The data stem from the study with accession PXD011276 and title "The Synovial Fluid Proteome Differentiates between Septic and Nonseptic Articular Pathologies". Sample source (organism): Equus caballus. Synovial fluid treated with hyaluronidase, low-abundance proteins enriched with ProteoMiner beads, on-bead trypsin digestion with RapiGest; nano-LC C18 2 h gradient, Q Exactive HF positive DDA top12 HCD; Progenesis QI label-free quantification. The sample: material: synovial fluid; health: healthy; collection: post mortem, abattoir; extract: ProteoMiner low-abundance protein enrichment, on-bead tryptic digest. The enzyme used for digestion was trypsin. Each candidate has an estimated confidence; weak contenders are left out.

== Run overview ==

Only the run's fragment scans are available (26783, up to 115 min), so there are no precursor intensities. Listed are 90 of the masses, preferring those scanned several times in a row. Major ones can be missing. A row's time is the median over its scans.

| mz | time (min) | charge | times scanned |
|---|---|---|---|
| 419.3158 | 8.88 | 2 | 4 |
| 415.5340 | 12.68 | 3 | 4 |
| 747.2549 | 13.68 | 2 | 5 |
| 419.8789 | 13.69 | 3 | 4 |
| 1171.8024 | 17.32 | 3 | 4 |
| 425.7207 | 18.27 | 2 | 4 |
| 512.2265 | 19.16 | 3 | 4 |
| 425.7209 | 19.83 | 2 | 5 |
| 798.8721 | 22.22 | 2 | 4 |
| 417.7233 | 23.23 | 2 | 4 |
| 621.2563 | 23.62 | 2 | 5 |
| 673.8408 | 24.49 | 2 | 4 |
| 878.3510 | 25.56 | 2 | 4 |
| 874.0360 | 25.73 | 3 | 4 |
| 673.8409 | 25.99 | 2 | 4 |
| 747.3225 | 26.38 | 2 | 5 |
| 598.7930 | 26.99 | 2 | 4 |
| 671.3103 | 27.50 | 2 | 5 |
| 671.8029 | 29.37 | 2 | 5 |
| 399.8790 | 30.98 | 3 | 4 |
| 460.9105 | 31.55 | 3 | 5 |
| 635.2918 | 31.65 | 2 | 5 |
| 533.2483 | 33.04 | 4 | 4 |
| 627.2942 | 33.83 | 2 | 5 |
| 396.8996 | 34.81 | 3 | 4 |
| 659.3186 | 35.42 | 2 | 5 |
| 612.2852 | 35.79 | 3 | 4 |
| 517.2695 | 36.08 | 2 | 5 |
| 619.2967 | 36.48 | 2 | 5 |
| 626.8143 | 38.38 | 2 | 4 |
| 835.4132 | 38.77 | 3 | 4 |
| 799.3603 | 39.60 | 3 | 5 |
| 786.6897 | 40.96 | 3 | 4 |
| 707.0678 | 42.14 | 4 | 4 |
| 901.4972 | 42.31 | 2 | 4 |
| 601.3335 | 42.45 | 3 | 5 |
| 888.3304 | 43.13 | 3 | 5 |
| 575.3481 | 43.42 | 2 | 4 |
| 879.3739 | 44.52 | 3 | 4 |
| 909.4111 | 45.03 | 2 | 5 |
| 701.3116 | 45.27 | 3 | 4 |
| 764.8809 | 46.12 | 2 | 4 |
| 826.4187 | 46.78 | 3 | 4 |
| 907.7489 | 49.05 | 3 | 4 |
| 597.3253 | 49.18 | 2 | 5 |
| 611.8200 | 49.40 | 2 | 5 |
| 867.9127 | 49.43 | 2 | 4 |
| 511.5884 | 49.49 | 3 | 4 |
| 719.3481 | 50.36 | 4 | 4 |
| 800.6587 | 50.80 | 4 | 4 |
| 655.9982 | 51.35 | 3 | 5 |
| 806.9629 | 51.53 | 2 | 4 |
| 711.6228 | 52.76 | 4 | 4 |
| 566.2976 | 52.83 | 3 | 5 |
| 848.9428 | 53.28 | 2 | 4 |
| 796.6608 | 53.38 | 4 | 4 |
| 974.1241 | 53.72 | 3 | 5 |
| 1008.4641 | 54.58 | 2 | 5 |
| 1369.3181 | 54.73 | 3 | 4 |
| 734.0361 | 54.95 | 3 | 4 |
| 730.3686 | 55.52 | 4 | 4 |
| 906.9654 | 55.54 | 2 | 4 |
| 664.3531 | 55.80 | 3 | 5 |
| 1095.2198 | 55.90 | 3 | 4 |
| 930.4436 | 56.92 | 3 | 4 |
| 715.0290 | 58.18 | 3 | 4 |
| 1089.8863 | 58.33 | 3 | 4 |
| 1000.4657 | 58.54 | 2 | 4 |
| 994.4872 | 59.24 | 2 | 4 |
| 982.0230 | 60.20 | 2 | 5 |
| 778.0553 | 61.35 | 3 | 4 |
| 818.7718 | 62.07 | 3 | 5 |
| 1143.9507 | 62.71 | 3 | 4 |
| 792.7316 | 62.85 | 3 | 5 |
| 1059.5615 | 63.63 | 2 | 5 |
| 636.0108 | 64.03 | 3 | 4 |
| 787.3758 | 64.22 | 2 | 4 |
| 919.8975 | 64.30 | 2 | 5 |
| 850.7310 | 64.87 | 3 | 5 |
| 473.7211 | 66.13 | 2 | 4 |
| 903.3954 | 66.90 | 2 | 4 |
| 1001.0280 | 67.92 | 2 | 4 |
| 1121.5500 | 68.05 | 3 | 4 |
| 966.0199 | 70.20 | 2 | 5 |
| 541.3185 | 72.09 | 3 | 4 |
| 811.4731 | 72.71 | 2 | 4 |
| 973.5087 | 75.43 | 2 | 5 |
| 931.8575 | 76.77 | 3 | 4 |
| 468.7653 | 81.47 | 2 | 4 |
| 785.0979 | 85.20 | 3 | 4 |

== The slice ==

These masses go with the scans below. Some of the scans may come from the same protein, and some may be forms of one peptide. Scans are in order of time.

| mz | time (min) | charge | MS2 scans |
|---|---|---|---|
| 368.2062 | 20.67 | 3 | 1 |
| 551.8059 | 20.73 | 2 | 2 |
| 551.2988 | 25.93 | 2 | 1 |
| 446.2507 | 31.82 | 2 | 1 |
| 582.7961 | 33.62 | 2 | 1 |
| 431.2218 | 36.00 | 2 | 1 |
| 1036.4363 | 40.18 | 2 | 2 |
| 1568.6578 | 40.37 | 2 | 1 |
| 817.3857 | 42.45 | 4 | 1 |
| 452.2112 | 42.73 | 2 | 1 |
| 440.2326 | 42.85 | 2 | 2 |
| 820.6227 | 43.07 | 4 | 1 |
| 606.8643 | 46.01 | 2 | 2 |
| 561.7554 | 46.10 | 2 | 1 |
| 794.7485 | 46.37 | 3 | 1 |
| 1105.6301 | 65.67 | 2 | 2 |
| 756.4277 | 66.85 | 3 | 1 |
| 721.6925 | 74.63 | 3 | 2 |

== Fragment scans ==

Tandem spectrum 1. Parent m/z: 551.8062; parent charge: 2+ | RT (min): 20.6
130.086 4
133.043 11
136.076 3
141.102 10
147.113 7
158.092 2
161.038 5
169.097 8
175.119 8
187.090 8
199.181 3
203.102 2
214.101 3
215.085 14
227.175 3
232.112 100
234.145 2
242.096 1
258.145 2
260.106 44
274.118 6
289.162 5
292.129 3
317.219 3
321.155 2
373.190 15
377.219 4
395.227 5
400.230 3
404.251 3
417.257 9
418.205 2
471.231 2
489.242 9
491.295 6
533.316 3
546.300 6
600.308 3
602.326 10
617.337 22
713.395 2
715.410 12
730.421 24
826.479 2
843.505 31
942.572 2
Possible sequences: {"C(cam)VLLAENRK": 0.99}
Peak annotations:
* 130.09 = y_1-NH3
* 133.04 = a_1
* 147.11 = y_1
* 199.18 = internal LL-CO
* 227.18 = internal LL
* 232.11 = a_2
* 242.10 = b_2-H2O
* 260.11 = b_2
* 373.19 = b_3
* 400.23 = y_3-NH3
* 417.26 = y_3
* 471.23 = internal AENR
* 546.30 = y_4
* 600.31 = y_5-NH3
* 617.34 = y_5
* 713.40 = y_6-NH3
* 730.42 = y_6
* 826.48 = y_7-NH3
* 843.51 = y_7
* 942.57 = y_8

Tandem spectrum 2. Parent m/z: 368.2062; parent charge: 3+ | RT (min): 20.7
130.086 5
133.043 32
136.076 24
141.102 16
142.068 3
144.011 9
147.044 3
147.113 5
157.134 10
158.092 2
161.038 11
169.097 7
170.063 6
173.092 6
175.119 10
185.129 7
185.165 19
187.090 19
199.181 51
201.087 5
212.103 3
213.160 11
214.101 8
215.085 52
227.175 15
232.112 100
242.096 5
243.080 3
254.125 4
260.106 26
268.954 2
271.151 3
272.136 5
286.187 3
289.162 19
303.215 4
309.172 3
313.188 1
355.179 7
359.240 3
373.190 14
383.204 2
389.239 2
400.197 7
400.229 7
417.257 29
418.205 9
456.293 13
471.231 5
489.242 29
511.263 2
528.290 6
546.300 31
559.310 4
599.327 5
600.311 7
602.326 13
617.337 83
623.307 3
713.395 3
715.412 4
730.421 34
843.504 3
The same neutral mass as scan 1, in a different charge state and at about the same time. The peaks in common include scan 1's b_2, b_3, y_1, y_3, y_4, y_5, y_6 and y_7.
Possible sequences: {"C(cam)VLLAENRK": 0.99}
Peak annotations:
* 130.09 = y_1-NH3
* 133.04 = a_1
* 147.11 = y_1
* 157.13 = internal LA-CO
* 173.09 = internal AE-CO
* 185.13 = internal LA
* 185.17 = internal VL-CO
* 199.18 = internal LL-CO
* 201.09 = internal AE
* 213.16 = internal VL
* 227.18 = internal LL
* 232.11 = a_2
* 242.10 = b_2-H2O
* 260.11 = b_2
* 271.15 = internal NR
* 286.19 = y_2-NH3
* 303.22 = y_2
* 309.17 = y_5^2
* 355.18 = b_3-H2O
* 373.19 = b_3
* 400.20 = internal ENR
* 400.23 = y_3-NH3
* 417.26 = y_3
* 471.23 = internal AENR
* 528.29 = y_4-H2O
* 546.30 = y_4
* 599.33 = y_5-H2O
* 600.31 = y_5-NH3
* 617.34 = y_5
* 713.40 = y_6-NH3
* 730.42 = y_6
* 843.50 = y_7

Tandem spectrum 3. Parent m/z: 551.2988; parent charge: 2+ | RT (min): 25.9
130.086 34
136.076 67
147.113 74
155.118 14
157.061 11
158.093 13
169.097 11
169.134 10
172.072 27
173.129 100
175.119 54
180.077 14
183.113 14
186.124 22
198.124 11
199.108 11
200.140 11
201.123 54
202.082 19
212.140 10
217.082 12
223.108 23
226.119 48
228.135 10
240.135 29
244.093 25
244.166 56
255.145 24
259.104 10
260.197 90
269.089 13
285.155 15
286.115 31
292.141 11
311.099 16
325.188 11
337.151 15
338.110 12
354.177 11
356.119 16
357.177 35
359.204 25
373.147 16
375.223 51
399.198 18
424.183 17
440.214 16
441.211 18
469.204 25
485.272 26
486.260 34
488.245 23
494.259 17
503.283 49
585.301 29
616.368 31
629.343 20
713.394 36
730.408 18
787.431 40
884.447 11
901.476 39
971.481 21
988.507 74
Possible sequences: {"ISNGNIQDLK": 0.99}
Peak annotations:
* 130.09 = y_1-NH3
* 147.11 = y_1
* 172.07 = internal NG
* 173.13 = a_2
* 183.11 = b_2-H2O
* 200.14 = internal NI-CO
* 201.12 = b_2
* 202.08 = internal SN
* 228.14 = internal NI
* 244.09 = internal QD
* 259.10 = internal SNG
* 260.20 = y_2
* 285.16 = internal GNI
* 286.12 = internal NGN
* 354.18 = b_4-H2O
* 357.18 = internal IQD
* 373.15 = internal SNGN
* 375.22 = y_3
* 399.20 = internal NGNI
* 469.20 = b_5-NH3
* 485.27 = y_4-H2O
* 486.26 = y_4-NH3
* 503.28 = y_4
* 616.37 = y_5
* 730.41 = y_6
* 787.43 = y_7
* 884.45 = y_8-NH3
* 901.48 = y_8
* 971.48 = y_9-NH3
* 988.51 = y_9

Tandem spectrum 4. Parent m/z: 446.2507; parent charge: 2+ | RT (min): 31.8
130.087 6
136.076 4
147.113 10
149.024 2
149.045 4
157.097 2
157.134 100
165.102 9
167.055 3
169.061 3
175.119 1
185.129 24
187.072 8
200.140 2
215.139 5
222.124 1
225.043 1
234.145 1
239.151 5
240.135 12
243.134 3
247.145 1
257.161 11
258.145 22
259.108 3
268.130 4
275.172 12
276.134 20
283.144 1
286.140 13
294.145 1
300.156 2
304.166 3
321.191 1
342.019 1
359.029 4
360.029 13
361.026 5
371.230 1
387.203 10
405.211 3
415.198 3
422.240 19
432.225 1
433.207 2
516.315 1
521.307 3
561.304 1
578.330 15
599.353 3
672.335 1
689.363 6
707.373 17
Possible sequences: {"ALEGVFQK": 0.99}
Peak annotations:
* 130.09 = y_1-NH3
* 147.11 = y_1
* 157.10 = internal GV
* 157.13 = a_2
* 169.06 = internal EG-H2O
* 185.13 = b_2
* 187.07 = internal EG
* 215.14 = internal LE-CO
* 243.13 = internal LE
* 247.15 = internal VF
* 257.16 = y_2-H2O
* 258.15 = y_2-NH3
* 268.13 = internal EGV-H2O
* 275.17 = y_2
* 276.13 = internal FQ
* 286.14 = internal EGV
* 300.16 = internal LEG
* 304.17 = internal GVF
* 405.21 = y_3-NH3
* 422.24 = y_3
* 432.23 = internal GVFQ
* 433.21 = internal EGVF
* 521.31 = y_4
* 561.30 = y_5-NH3
* 578.33 = y_5
* 689.36 = y_6-H2O
* 707.37 = y_6

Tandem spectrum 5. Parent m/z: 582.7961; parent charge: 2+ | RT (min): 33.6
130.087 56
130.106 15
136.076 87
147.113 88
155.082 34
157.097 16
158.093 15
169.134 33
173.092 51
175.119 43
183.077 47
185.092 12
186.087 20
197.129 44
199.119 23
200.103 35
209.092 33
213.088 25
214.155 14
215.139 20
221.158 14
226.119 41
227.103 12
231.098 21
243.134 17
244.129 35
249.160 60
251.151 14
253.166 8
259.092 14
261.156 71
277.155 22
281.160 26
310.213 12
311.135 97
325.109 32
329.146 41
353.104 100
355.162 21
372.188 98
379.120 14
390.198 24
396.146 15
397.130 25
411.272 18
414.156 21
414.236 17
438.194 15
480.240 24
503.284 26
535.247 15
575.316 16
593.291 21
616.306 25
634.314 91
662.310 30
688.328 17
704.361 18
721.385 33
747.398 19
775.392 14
Possible sequences: {"EAQLPVIENK with an aluminium ion in place of three protons (+23.958 Da) (unlocalised)": 0.90}
Peak annotations:
* 130.09 = y_1-NH3
* 147.11 = y_1
* 244.13 = y_2-NH3
* 261.16 = y_2
* 310.21 = internal LPV
* 325.11 = a_3
* 353.10 = b_3
* 372.19 = y_3-H2O
* 390.20 = y_3
* 503.28 = y_4
* 634.31 = a_6
* 662.31 = b_6
* 747.40 = a_7
* 775.39 = b_7

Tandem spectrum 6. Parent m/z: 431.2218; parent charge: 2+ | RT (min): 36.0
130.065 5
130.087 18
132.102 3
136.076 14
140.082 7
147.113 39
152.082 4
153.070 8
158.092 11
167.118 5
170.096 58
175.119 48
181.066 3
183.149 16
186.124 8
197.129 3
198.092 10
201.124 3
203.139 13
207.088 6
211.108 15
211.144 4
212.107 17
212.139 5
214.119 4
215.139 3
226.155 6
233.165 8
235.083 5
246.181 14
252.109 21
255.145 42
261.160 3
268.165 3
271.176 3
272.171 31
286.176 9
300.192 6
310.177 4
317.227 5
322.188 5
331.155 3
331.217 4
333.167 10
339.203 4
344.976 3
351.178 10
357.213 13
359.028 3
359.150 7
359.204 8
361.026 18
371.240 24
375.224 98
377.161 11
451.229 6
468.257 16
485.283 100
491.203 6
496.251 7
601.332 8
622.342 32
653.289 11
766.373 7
Possible sequences: unknown

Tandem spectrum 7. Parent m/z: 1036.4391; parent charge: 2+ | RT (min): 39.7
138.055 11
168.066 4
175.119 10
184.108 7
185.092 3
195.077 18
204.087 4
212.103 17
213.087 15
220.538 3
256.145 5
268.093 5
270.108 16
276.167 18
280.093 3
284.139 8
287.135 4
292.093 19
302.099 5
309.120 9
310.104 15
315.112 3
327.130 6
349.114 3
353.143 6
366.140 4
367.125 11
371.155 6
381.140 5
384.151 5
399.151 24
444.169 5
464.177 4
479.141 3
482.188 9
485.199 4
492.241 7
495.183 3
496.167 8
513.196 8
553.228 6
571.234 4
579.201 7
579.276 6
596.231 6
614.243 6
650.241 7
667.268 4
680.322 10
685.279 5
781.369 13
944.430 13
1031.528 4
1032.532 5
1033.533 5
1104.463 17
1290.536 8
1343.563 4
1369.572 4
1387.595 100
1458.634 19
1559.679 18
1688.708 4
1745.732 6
Possible sequences: {"NPDGETAPWC(cam)YTTSSETR": 0.99}
Peak annotations:
* 175.12 = y_1
* 184.11 = a_2
* 185.09 = internal PD-CO
* 195.08 = b_2-NH3
* 212.10 = b_2
* 213.09 = internal PD
* 256.15 = internal PW-CO
* 270.11 = internal PDG
* 276.17 = y_2
* 284.14 = internal PW
* 302.10 = internal DGE
* 309.12 = b_3-H2O
* 310.10 = b_3-NH3
* 327.13 = b_3
* 366.14 = b_4-H2O
* 367.13 = b_4-NH3
* 384.15 = b_4
* 399.15 = internal PDGE
* 444.17 = internal PWC(cam)
* 485.20 = a_5
* 492.24 = y_4
* 495.18 = b_5-H2O
* 496.17 = b_5-NH3
* 513.20 = b_5
* 571.23 = internal PDGETA
* 579.28 = y_5
* 596.23 = b_6-H2O
* 614.24 = b_6
* 667.27 = b_7-H2O
* 680.32 = y_6
* 685.28 = b_7
* 781.37 = y_7
* 944.43 = y_8
* 1104.46 = y_9
* 1290.54 = y_10
* 1387.60 = y_11
* 1458.63 = y_12
* 1559.68 = y_13
* 1688.71 = y_14
* 1745.73 = y_15

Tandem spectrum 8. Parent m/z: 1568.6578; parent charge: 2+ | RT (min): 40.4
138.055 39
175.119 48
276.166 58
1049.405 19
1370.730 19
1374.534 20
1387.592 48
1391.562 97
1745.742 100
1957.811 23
Against scan 7, the neutral mass is about 1064.44 Da heavier. Shared peaks include that scan's y_1, y_2, y_11 and y_15. Moved by the same mass: that scan's b_3 to 1391.56 (b_11 here).
Possible sequences: {"NLDENYC(cam)RNPDGETAPWC(cam)YTTSSETR": 0.60}
Peak annotations:
* 175.12 = y_1
* 276.17 = y_2
* 1374.53 = b_11-NH3
* 1387.59 = y_11
* 1391.56 = b_11
* 1745.74 = y_15
* 1957.81 = y_17

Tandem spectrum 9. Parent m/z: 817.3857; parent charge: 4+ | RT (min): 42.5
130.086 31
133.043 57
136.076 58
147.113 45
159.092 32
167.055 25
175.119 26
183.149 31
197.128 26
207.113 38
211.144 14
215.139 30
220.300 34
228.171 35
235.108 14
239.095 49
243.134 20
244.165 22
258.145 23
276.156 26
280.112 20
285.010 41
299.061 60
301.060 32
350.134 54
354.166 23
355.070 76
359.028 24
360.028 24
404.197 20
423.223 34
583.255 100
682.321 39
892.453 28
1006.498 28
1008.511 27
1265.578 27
Possible sequences: {"VKSTELC(cam)AGHLVGGVDSC(cam)QGDSGGPLVC(cam)FEK via the M+3 peak": 0.90}
Peak annotations:
* 130.09 = y_1-NH3
* 133.04 = imm(C(cam))
* 147.11 = y_1
* 211.14 = b_2-NH3
* 228.17 = b_2
* 258.15 = y_2-H2O
* 276.16 = y_2
* 423.22 = y_3
* 583.26 = y_4
* 682.32 = y_5
* 892.45 = y_7
* 1006.50 = y_9
* 1265.58 = y_12

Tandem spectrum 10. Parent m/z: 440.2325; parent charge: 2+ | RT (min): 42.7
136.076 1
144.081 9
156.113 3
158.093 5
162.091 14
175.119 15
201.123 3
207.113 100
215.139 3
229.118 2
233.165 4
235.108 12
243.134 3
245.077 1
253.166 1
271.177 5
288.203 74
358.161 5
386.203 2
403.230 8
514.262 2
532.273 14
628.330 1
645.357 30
Possible sequences: {"SFLEDLR": 0.75, "SFLEDIR": 0.25}
I/L variants: identical fragment masses.
Peak annotations (first sequence):
* 158.09 = y_1-NH3
* 175.12 = y_1
* 201.12 = internal DL-CO
* 207.11 = a_2
* 215.14 = internal LE-CO
* 229.12 = internal DL
* 235.11 = b_2
* 243.13 = internal LE
* 245.08 = internal ED
* 271.18 = y_2-NH3
* 288.20 = y_2
* 358.16 = internal LED
* 386.20 = y_3-NH3
* 403.23 = y_3
* 514.26 = y_4-H2O
* 532.27 = y_4
* 628.33 = y_5-NH3
* 645.36 = y_5

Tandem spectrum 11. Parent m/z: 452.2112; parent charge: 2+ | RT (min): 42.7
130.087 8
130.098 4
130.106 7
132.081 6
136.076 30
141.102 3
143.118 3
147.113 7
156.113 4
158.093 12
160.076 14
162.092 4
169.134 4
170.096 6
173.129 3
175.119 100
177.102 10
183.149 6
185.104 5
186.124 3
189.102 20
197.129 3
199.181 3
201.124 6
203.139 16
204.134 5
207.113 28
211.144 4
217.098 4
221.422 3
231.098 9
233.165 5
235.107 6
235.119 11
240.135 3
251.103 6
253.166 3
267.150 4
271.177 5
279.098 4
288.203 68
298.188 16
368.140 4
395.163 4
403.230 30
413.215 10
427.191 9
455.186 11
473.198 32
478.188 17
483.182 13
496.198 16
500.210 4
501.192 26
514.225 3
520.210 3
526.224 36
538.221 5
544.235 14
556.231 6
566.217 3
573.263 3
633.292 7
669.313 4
Possible sequences: {"SFLEDLR + an aluminium ion in place of three protons (+23.958 Da) (site open)": 0.90}
Peak annotations:
* 158.09 = y_1-NH3
* 175.12 = y_1
* 207.11 = a_2
* 217.10 = b_2-H2O
* 235.11 = b_2
* 271.18 = y_2-NH3
* 288.20 = y_2
* 403.23 = y_3
* 473.20 = a_4
* 483.18 = b_4-H2O
* 501.19 = b_4
* 538.22 = y_4-H2O
* 556.23 = y_4
* 669.31 = y_5

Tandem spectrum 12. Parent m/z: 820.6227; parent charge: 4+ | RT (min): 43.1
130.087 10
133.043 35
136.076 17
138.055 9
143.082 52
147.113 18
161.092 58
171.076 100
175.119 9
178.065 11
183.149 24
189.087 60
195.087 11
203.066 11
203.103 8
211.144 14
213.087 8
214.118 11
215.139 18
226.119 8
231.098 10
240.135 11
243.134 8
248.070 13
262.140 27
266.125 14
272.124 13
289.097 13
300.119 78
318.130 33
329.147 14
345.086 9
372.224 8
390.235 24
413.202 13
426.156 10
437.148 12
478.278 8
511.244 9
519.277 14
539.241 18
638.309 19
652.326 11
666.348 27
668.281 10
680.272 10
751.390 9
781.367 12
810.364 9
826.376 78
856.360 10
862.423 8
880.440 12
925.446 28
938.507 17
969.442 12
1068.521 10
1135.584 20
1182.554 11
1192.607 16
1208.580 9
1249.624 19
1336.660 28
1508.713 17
Possible sequences: {"STELC(cam)AGHLVGGVDSC(cam)QGDSGGPLVC(cam)FEKDK": 0.99}
Peak annotations:
* 130.09 = y_1-NH3
* 133.04 = imm(C(cam))
* 147.11 = y_1
* 161.09 = a_2
* 171.08 = b_2-H2O
* 183.15 = internal PL-CO
* 189.09 = b_2
* 195.09 = internal GH
* 203.07 = internal DS
* 203.10 = internal TE-CO
* 211.14 = internal PL
* 213.09 = internal TE-H2O
* 214.12 = internal VGG
* 215.14 = internal EL-CO
* 231.10 = internal TE
* 243.13 = internal EL
* 248.07 = internal SC(cam)
* 262.14 = y_2
* 266.13 = internal AGH
* 272.12 = internal GVD
* 289.10 = internal C(cam)Q
* 300.12 = b_3-H2O
* 318.13 = b_3
* 329.15 = internal GGVD
* 372.22 = y_3-H2O
* 390.24 = y_3
* 413.20 = b_4-H2O
* 426.16 = internal C(cam)AGH
* 437.15 = internal C(cam)FE
* 519.28 = y_4
* 666.35 = y_5
* 810.36 = y_15-NH3^2
* 826.38 = y_6
* 856.36 = b_8
* 925.45 = y_7
* 969.44 = b_9
* 1068.52 = b_10
* 1135.58 = y_9
* 1182.55 = b_12
* 1192.61 = y_10
* 1249.62 = y_11
* 1336.66 = y_12
* 1508.71 = y_14

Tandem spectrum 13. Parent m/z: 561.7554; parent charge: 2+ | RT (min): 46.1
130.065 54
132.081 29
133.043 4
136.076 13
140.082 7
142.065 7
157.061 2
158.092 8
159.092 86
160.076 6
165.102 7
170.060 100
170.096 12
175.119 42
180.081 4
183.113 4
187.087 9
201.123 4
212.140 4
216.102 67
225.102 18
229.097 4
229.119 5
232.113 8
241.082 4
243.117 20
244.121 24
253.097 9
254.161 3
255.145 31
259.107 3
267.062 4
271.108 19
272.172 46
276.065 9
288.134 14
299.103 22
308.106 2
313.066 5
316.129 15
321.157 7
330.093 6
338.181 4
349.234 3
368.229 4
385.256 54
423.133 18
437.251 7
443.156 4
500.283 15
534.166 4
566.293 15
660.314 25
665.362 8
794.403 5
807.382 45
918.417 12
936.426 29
Possible sequences: {"WEFC(cam)DIPR": 0.99}
Peak annotations:
* 133.04 = imm(C(cam))
* 158.09 = y_1-NH3
* 159.09 = imm(W)
* 175.12 = y_1
* 201.12 = internal DI-CO
* 229.12 = internal DI
* 254.16 = y_2-H2O
* 255.15 = y_2-NH3
* 272.17 = y_2
* 276.07 = internal C(cam)D
* 288.13 = a_2
* 308.11 = internal FC(cam)
* 316.13 = b_2
* 368.23 = y_3-NH3
* 385.26 = y_3
* 423.13 = internal FC(cam)D
* 500.28 = y_4
* 660.31 = y_5
* 807.38 = y_6
* 918.42 = y_7-H2O
* 936.43 = y_7

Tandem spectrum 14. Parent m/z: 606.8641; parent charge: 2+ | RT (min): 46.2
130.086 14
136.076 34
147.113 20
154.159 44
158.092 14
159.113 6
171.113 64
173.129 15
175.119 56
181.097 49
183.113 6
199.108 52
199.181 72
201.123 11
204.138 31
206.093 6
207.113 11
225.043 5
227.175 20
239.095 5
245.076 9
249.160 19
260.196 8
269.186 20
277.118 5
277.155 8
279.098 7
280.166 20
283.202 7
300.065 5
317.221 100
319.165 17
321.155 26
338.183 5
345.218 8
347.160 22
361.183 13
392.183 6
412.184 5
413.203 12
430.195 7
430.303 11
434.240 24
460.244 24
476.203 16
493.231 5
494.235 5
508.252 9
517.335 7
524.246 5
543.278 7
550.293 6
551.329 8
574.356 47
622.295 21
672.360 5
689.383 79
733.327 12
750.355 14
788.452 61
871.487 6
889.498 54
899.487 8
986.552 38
Possible sequences: {"ILPTVDGSLGLK": 0.99}
Peak annotations:
* 130.09 = y_1-NH3
* 147.11 = y_1
* 171.11 = internal LG
* 173.13 = internal TV-CO
* 181.10 = internal PT-H2O
* 183.11 = internal TV-H2O
* 199.11 = internal PT
* 199.18 = a_2
* 201.12 = internal TV
* 227.18 = b_2
* 260.20 = y_2
* 317.22 = y_3
* 413.20 = internal PTVD
* 430.30 = y_4
* 517.34 = y_5
* 574.36 = y_6
* 672.36 = y_7-NH3
* 689.38 = y_7
* 788.45 = y_8
* 871.49 = y_9-H2O
* 889.50 = y_9
* 986.55 = y_10

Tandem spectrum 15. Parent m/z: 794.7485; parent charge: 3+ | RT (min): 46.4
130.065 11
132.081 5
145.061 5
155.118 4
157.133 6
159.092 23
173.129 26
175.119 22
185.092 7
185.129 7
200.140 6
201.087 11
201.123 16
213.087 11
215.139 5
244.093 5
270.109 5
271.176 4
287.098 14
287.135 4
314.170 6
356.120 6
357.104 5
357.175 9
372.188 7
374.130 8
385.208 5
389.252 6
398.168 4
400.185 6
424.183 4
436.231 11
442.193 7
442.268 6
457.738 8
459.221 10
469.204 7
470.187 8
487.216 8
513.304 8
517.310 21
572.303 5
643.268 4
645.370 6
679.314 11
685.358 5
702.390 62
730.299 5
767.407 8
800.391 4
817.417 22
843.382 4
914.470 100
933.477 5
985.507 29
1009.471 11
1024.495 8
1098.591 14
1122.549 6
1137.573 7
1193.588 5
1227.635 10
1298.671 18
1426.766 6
Possible sequences: {"ISNGN(deam)IQDLKAELAPDGQGATLR": 0.55, "ISN(deam)GNIQDLKAELAPDGQGATLR": 0.40}
Localization is not certain.
Peak annotations (first sequence):
* 157.13 = internal LA-CO
* 173.13 = a_2
* 175.12 = y_1
* 185.09 = internal PD-CO
* 185.13 = internal LA
* 200.14 = internal KA
* 201.09 = internal AE
* 201.12 = b_2
* 213.09 = internal PD
* 215.14 = internal TL
* 244.09 = internal QD
* 270.11 = internal PDG
* 271.18 = y_2-NH3
* 287.10 = internal NGN(deam)
* 314.17 = internal AEL
* 357.18 = internal N(deam)IQ
* 372.19 = b_4
* 374.13 = internal SNGN(deam)
* 385.21 = internal AELA
* 389.25 = y_3
* 398.17 = internal PDGQ
* 400.19 = internal NGN(deam)I
* 442.27 = internal LKAE
* 457.74 = y_9^2
* 459.22 = a_5
* 469.20 = b_5-H2O
* 470.19 = b_5-NH3
* 487.22 = b_5
* 517.31 = y_5
* 645.37 = y_6
* 685.36 = y_7-NH3
* 702.39 = y_7
* 800.39 = y_8-NH3
* 817.42 = y_8
* 843.38 = b_8
* 914.47 = y_9
* 985.51 = y_10
* 1098.59 = y_11
* 1227.64 = y_12
* 1298.67 = y_13
* 1426.77 = y_14

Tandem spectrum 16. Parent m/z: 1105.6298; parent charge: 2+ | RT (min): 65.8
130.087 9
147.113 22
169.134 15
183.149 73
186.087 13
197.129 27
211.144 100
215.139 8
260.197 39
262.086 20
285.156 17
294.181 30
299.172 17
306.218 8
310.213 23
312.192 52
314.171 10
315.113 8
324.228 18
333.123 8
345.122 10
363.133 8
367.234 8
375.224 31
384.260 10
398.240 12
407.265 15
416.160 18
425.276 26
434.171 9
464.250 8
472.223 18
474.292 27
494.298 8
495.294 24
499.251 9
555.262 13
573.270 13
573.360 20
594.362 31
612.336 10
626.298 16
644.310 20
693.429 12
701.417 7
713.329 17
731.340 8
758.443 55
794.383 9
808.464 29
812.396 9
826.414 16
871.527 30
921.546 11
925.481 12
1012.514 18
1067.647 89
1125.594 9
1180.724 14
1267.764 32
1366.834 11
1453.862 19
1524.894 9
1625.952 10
Possible sequences: {"IPITC(cam)TASVSLPVIGQVVDLK": 0.99}
Peak annotations:
* 130.09 = y_1-NH3
* 147.11 = y_1
* 169.13 = internal PV-CO
* 183.15 = a_2
* 186.09 = internal GQ
* 197.13 = internal PV
* 211.14 = b_2
* 215.14 = internal IT
* 260.20 = y_2
* 262.09 = internal TC(cam)
* 285.16 = internal GQV
* 294.18 = internal PIT-H2O
* 299.17 = internal IGQ
* 306.22 = b_3-H2O
* 310.21 = internal LPV
* 312.19 = internal PIT
* 314.17 = internal VVD
* 315.11 = internal C(cam)TA-H2O
* 324.23 = b_3
* 333.12 = internal C(cam)TA
* 345.12 = internal TC(cam)T-H2O
* 363.13 = internal TC(cam)T
* 367.23 = internal PVIG
* 375.22 = y_3
* 398.24 = internal VIGQ
* 407.27 = b_4-H2O
* 425.28 = b_4
* 434.17 = internal TC(cam)TA
* 472.22 = internal PITC(cam)
* 474.29 = y_4
* 495.29 = internal PVIGQ
* 573.27 = internal PITC(cam)T
* 573.36 = y_5
* 594.36 = internal PVIGQV
* 644.31 = internal PITC(cam)TA
* 701.42 = y_6
* 758.44 = y_7
* 826.41 = b_8-H2O
* 871.53 = y_8
* 925.48 = b_9-H2O
* 1012.51 = b_10-H2O
* 1067.65 = y_10
* 1125.59 = b_11-H2O
* 1180.72 = y_11
* 1267.76 = y_12
* 1366.83 = y_13
* 1453.86 = y_14
* 1524.89 = y_15
* 1625.95 = y_16

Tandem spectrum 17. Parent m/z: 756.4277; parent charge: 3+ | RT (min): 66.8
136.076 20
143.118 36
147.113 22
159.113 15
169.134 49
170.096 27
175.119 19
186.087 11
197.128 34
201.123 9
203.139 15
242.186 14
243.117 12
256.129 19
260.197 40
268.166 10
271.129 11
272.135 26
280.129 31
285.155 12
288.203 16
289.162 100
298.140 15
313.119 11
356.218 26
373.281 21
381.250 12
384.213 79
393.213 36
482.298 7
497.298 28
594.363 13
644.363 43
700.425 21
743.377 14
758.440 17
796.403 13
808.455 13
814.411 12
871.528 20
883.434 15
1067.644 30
Relative to scan 16, the neutral mass is about 57.02 Da heavier. Shared peaks include scan 16's y_1, y_2, y_7, y_8 and y_10. Shifted by that mass: scan 16's b_2 to 268.17, b_3 to 381.25, b_4 to 482.30.
Possible sequences: {"(cam)-IPITC(cam)TASVSLPVIGQVVDLK": 0.75}
Peak annotations:
* 143.12 = a_1
* 147.11 = y_1
* 242.19 = y_2-H2O
* 260.20 = y_2
* 268.17 = b_2
* 285.16 = internal GQV
* 381.25 = b_3
* 482.30 = b_4
* 594.36 = internal PVIGQV
* 743.38 = b_6
* 758.44 = y_7
* 796.40 = b_7-H2O
* 814.41 = b_7
* 871.53 = y_8
* 883.43 = b_8-H2O
* 1067.64 = y_10

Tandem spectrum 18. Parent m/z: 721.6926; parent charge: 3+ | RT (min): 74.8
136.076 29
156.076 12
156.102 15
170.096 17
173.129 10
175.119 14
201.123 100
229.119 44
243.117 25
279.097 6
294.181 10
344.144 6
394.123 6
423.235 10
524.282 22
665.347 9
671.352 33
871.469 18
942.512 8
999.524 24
Possible sequences: {"DILDDYVTTQGASLFTFTR": 0.99}
Peak annotations:
* 136.08 = imm(Y)
* 175.12 = y_1
* 201.12 = a_2
* 229.12 = b_2
* 279.10 = internal DY
* 344.14 = internal LDD
* 394.12 = internal DDY
* 423.24 = y_3
* 524.28 = y_4
* 665.35 = y_12^2
* 671.35 = y_5
* 871.47 = y_7
* 942.51 = y_8
* 999.52 = y_9

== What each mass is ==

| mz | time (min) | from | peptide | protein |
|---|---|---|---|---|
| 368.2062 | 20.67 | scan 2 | C(cam)VLLAENRK | PLG |
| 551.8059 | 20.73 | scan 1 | C(cam)VLLAENRK | PLG |
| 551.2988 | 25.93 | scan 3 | ISNGNIQDLK | BPIFA2 |
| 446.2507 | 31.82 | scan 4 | ALEGVFQK | BPIFA2 |
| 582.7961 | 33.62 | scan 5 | EAQLPVIENK and an aluminium ion in place of three protons (+23.958 Da), position not fixed by the fragments | PLG |
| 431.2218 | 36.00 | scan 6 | not assigned | - |
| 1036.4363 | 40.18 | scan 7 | NPDGETAPWC(cam)YTTSSETR | PLG |
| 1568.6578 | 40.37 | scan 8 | NLDENYC(cam)RNPDGETAPWC(cam)YTTSSETR (uncertain) | PLG, if the peptide is right |
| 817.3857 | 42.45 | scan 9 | VKSTELC(cam)AGHLVGGVDSC(cam)QGDSGGPLVC(cam)FEK via the M+3 peak | PLG |
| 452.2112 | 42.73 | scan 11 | SFLEDLR and an aluminium ion in place of three protons (+23.958 Da), position not fixed by the fragments | BPIFA2 |
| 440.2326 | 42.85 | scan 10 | SFLEDLR (I or L uncertain) | BPIFA2 |
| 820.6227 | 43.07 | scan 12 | STELC(cam)AGHLVGGVDSC(cam)QGDSGGPLVC(cam)FEKDK | PLG |
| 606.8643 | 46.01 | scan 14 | ILPTVDGSLGLK | BPIFA2 |
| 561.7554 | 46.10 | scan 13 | WEFC(cam)DIPR | PLG |
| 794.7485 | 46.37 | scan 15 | ISNGN(deam)IQDLKAELAPDGQGATLR (site uncertain) | BPIFA2 |
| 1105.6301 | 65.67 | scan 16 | IPITC(cam)TASVSLPVIGQVVDLK | BPIFA2 |
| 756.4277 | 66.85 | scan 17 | (cam)-IPITC(cam)TASVSLPVIGQVVDLK (uncertain) | BPIFA2, if the peptide is right |
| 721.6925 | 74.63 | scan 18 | DILDDYVTTQGASLFTFTR | PLG |

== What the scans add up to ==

- Scans 1, 2, 5, 7, 9, 12, 13 and 18: 7 peptides of Plasminogen (PLG, A0A9L0SQ87). These scans cover residues 87-105, 140-148, 321-328, 393-410, 786-795 and 807-839 of its 878 residues. Scan 8 may belong here too.
- Scans 3, 4, 10, 11, 14, 15 and 16: 6 peptides of BPI fold containing family A member 2 (BPIFA2, F7DU87). These scans cover residues 20-26, 50-57 and 92-147 of its 249 residues. Scan 17 may belong here too.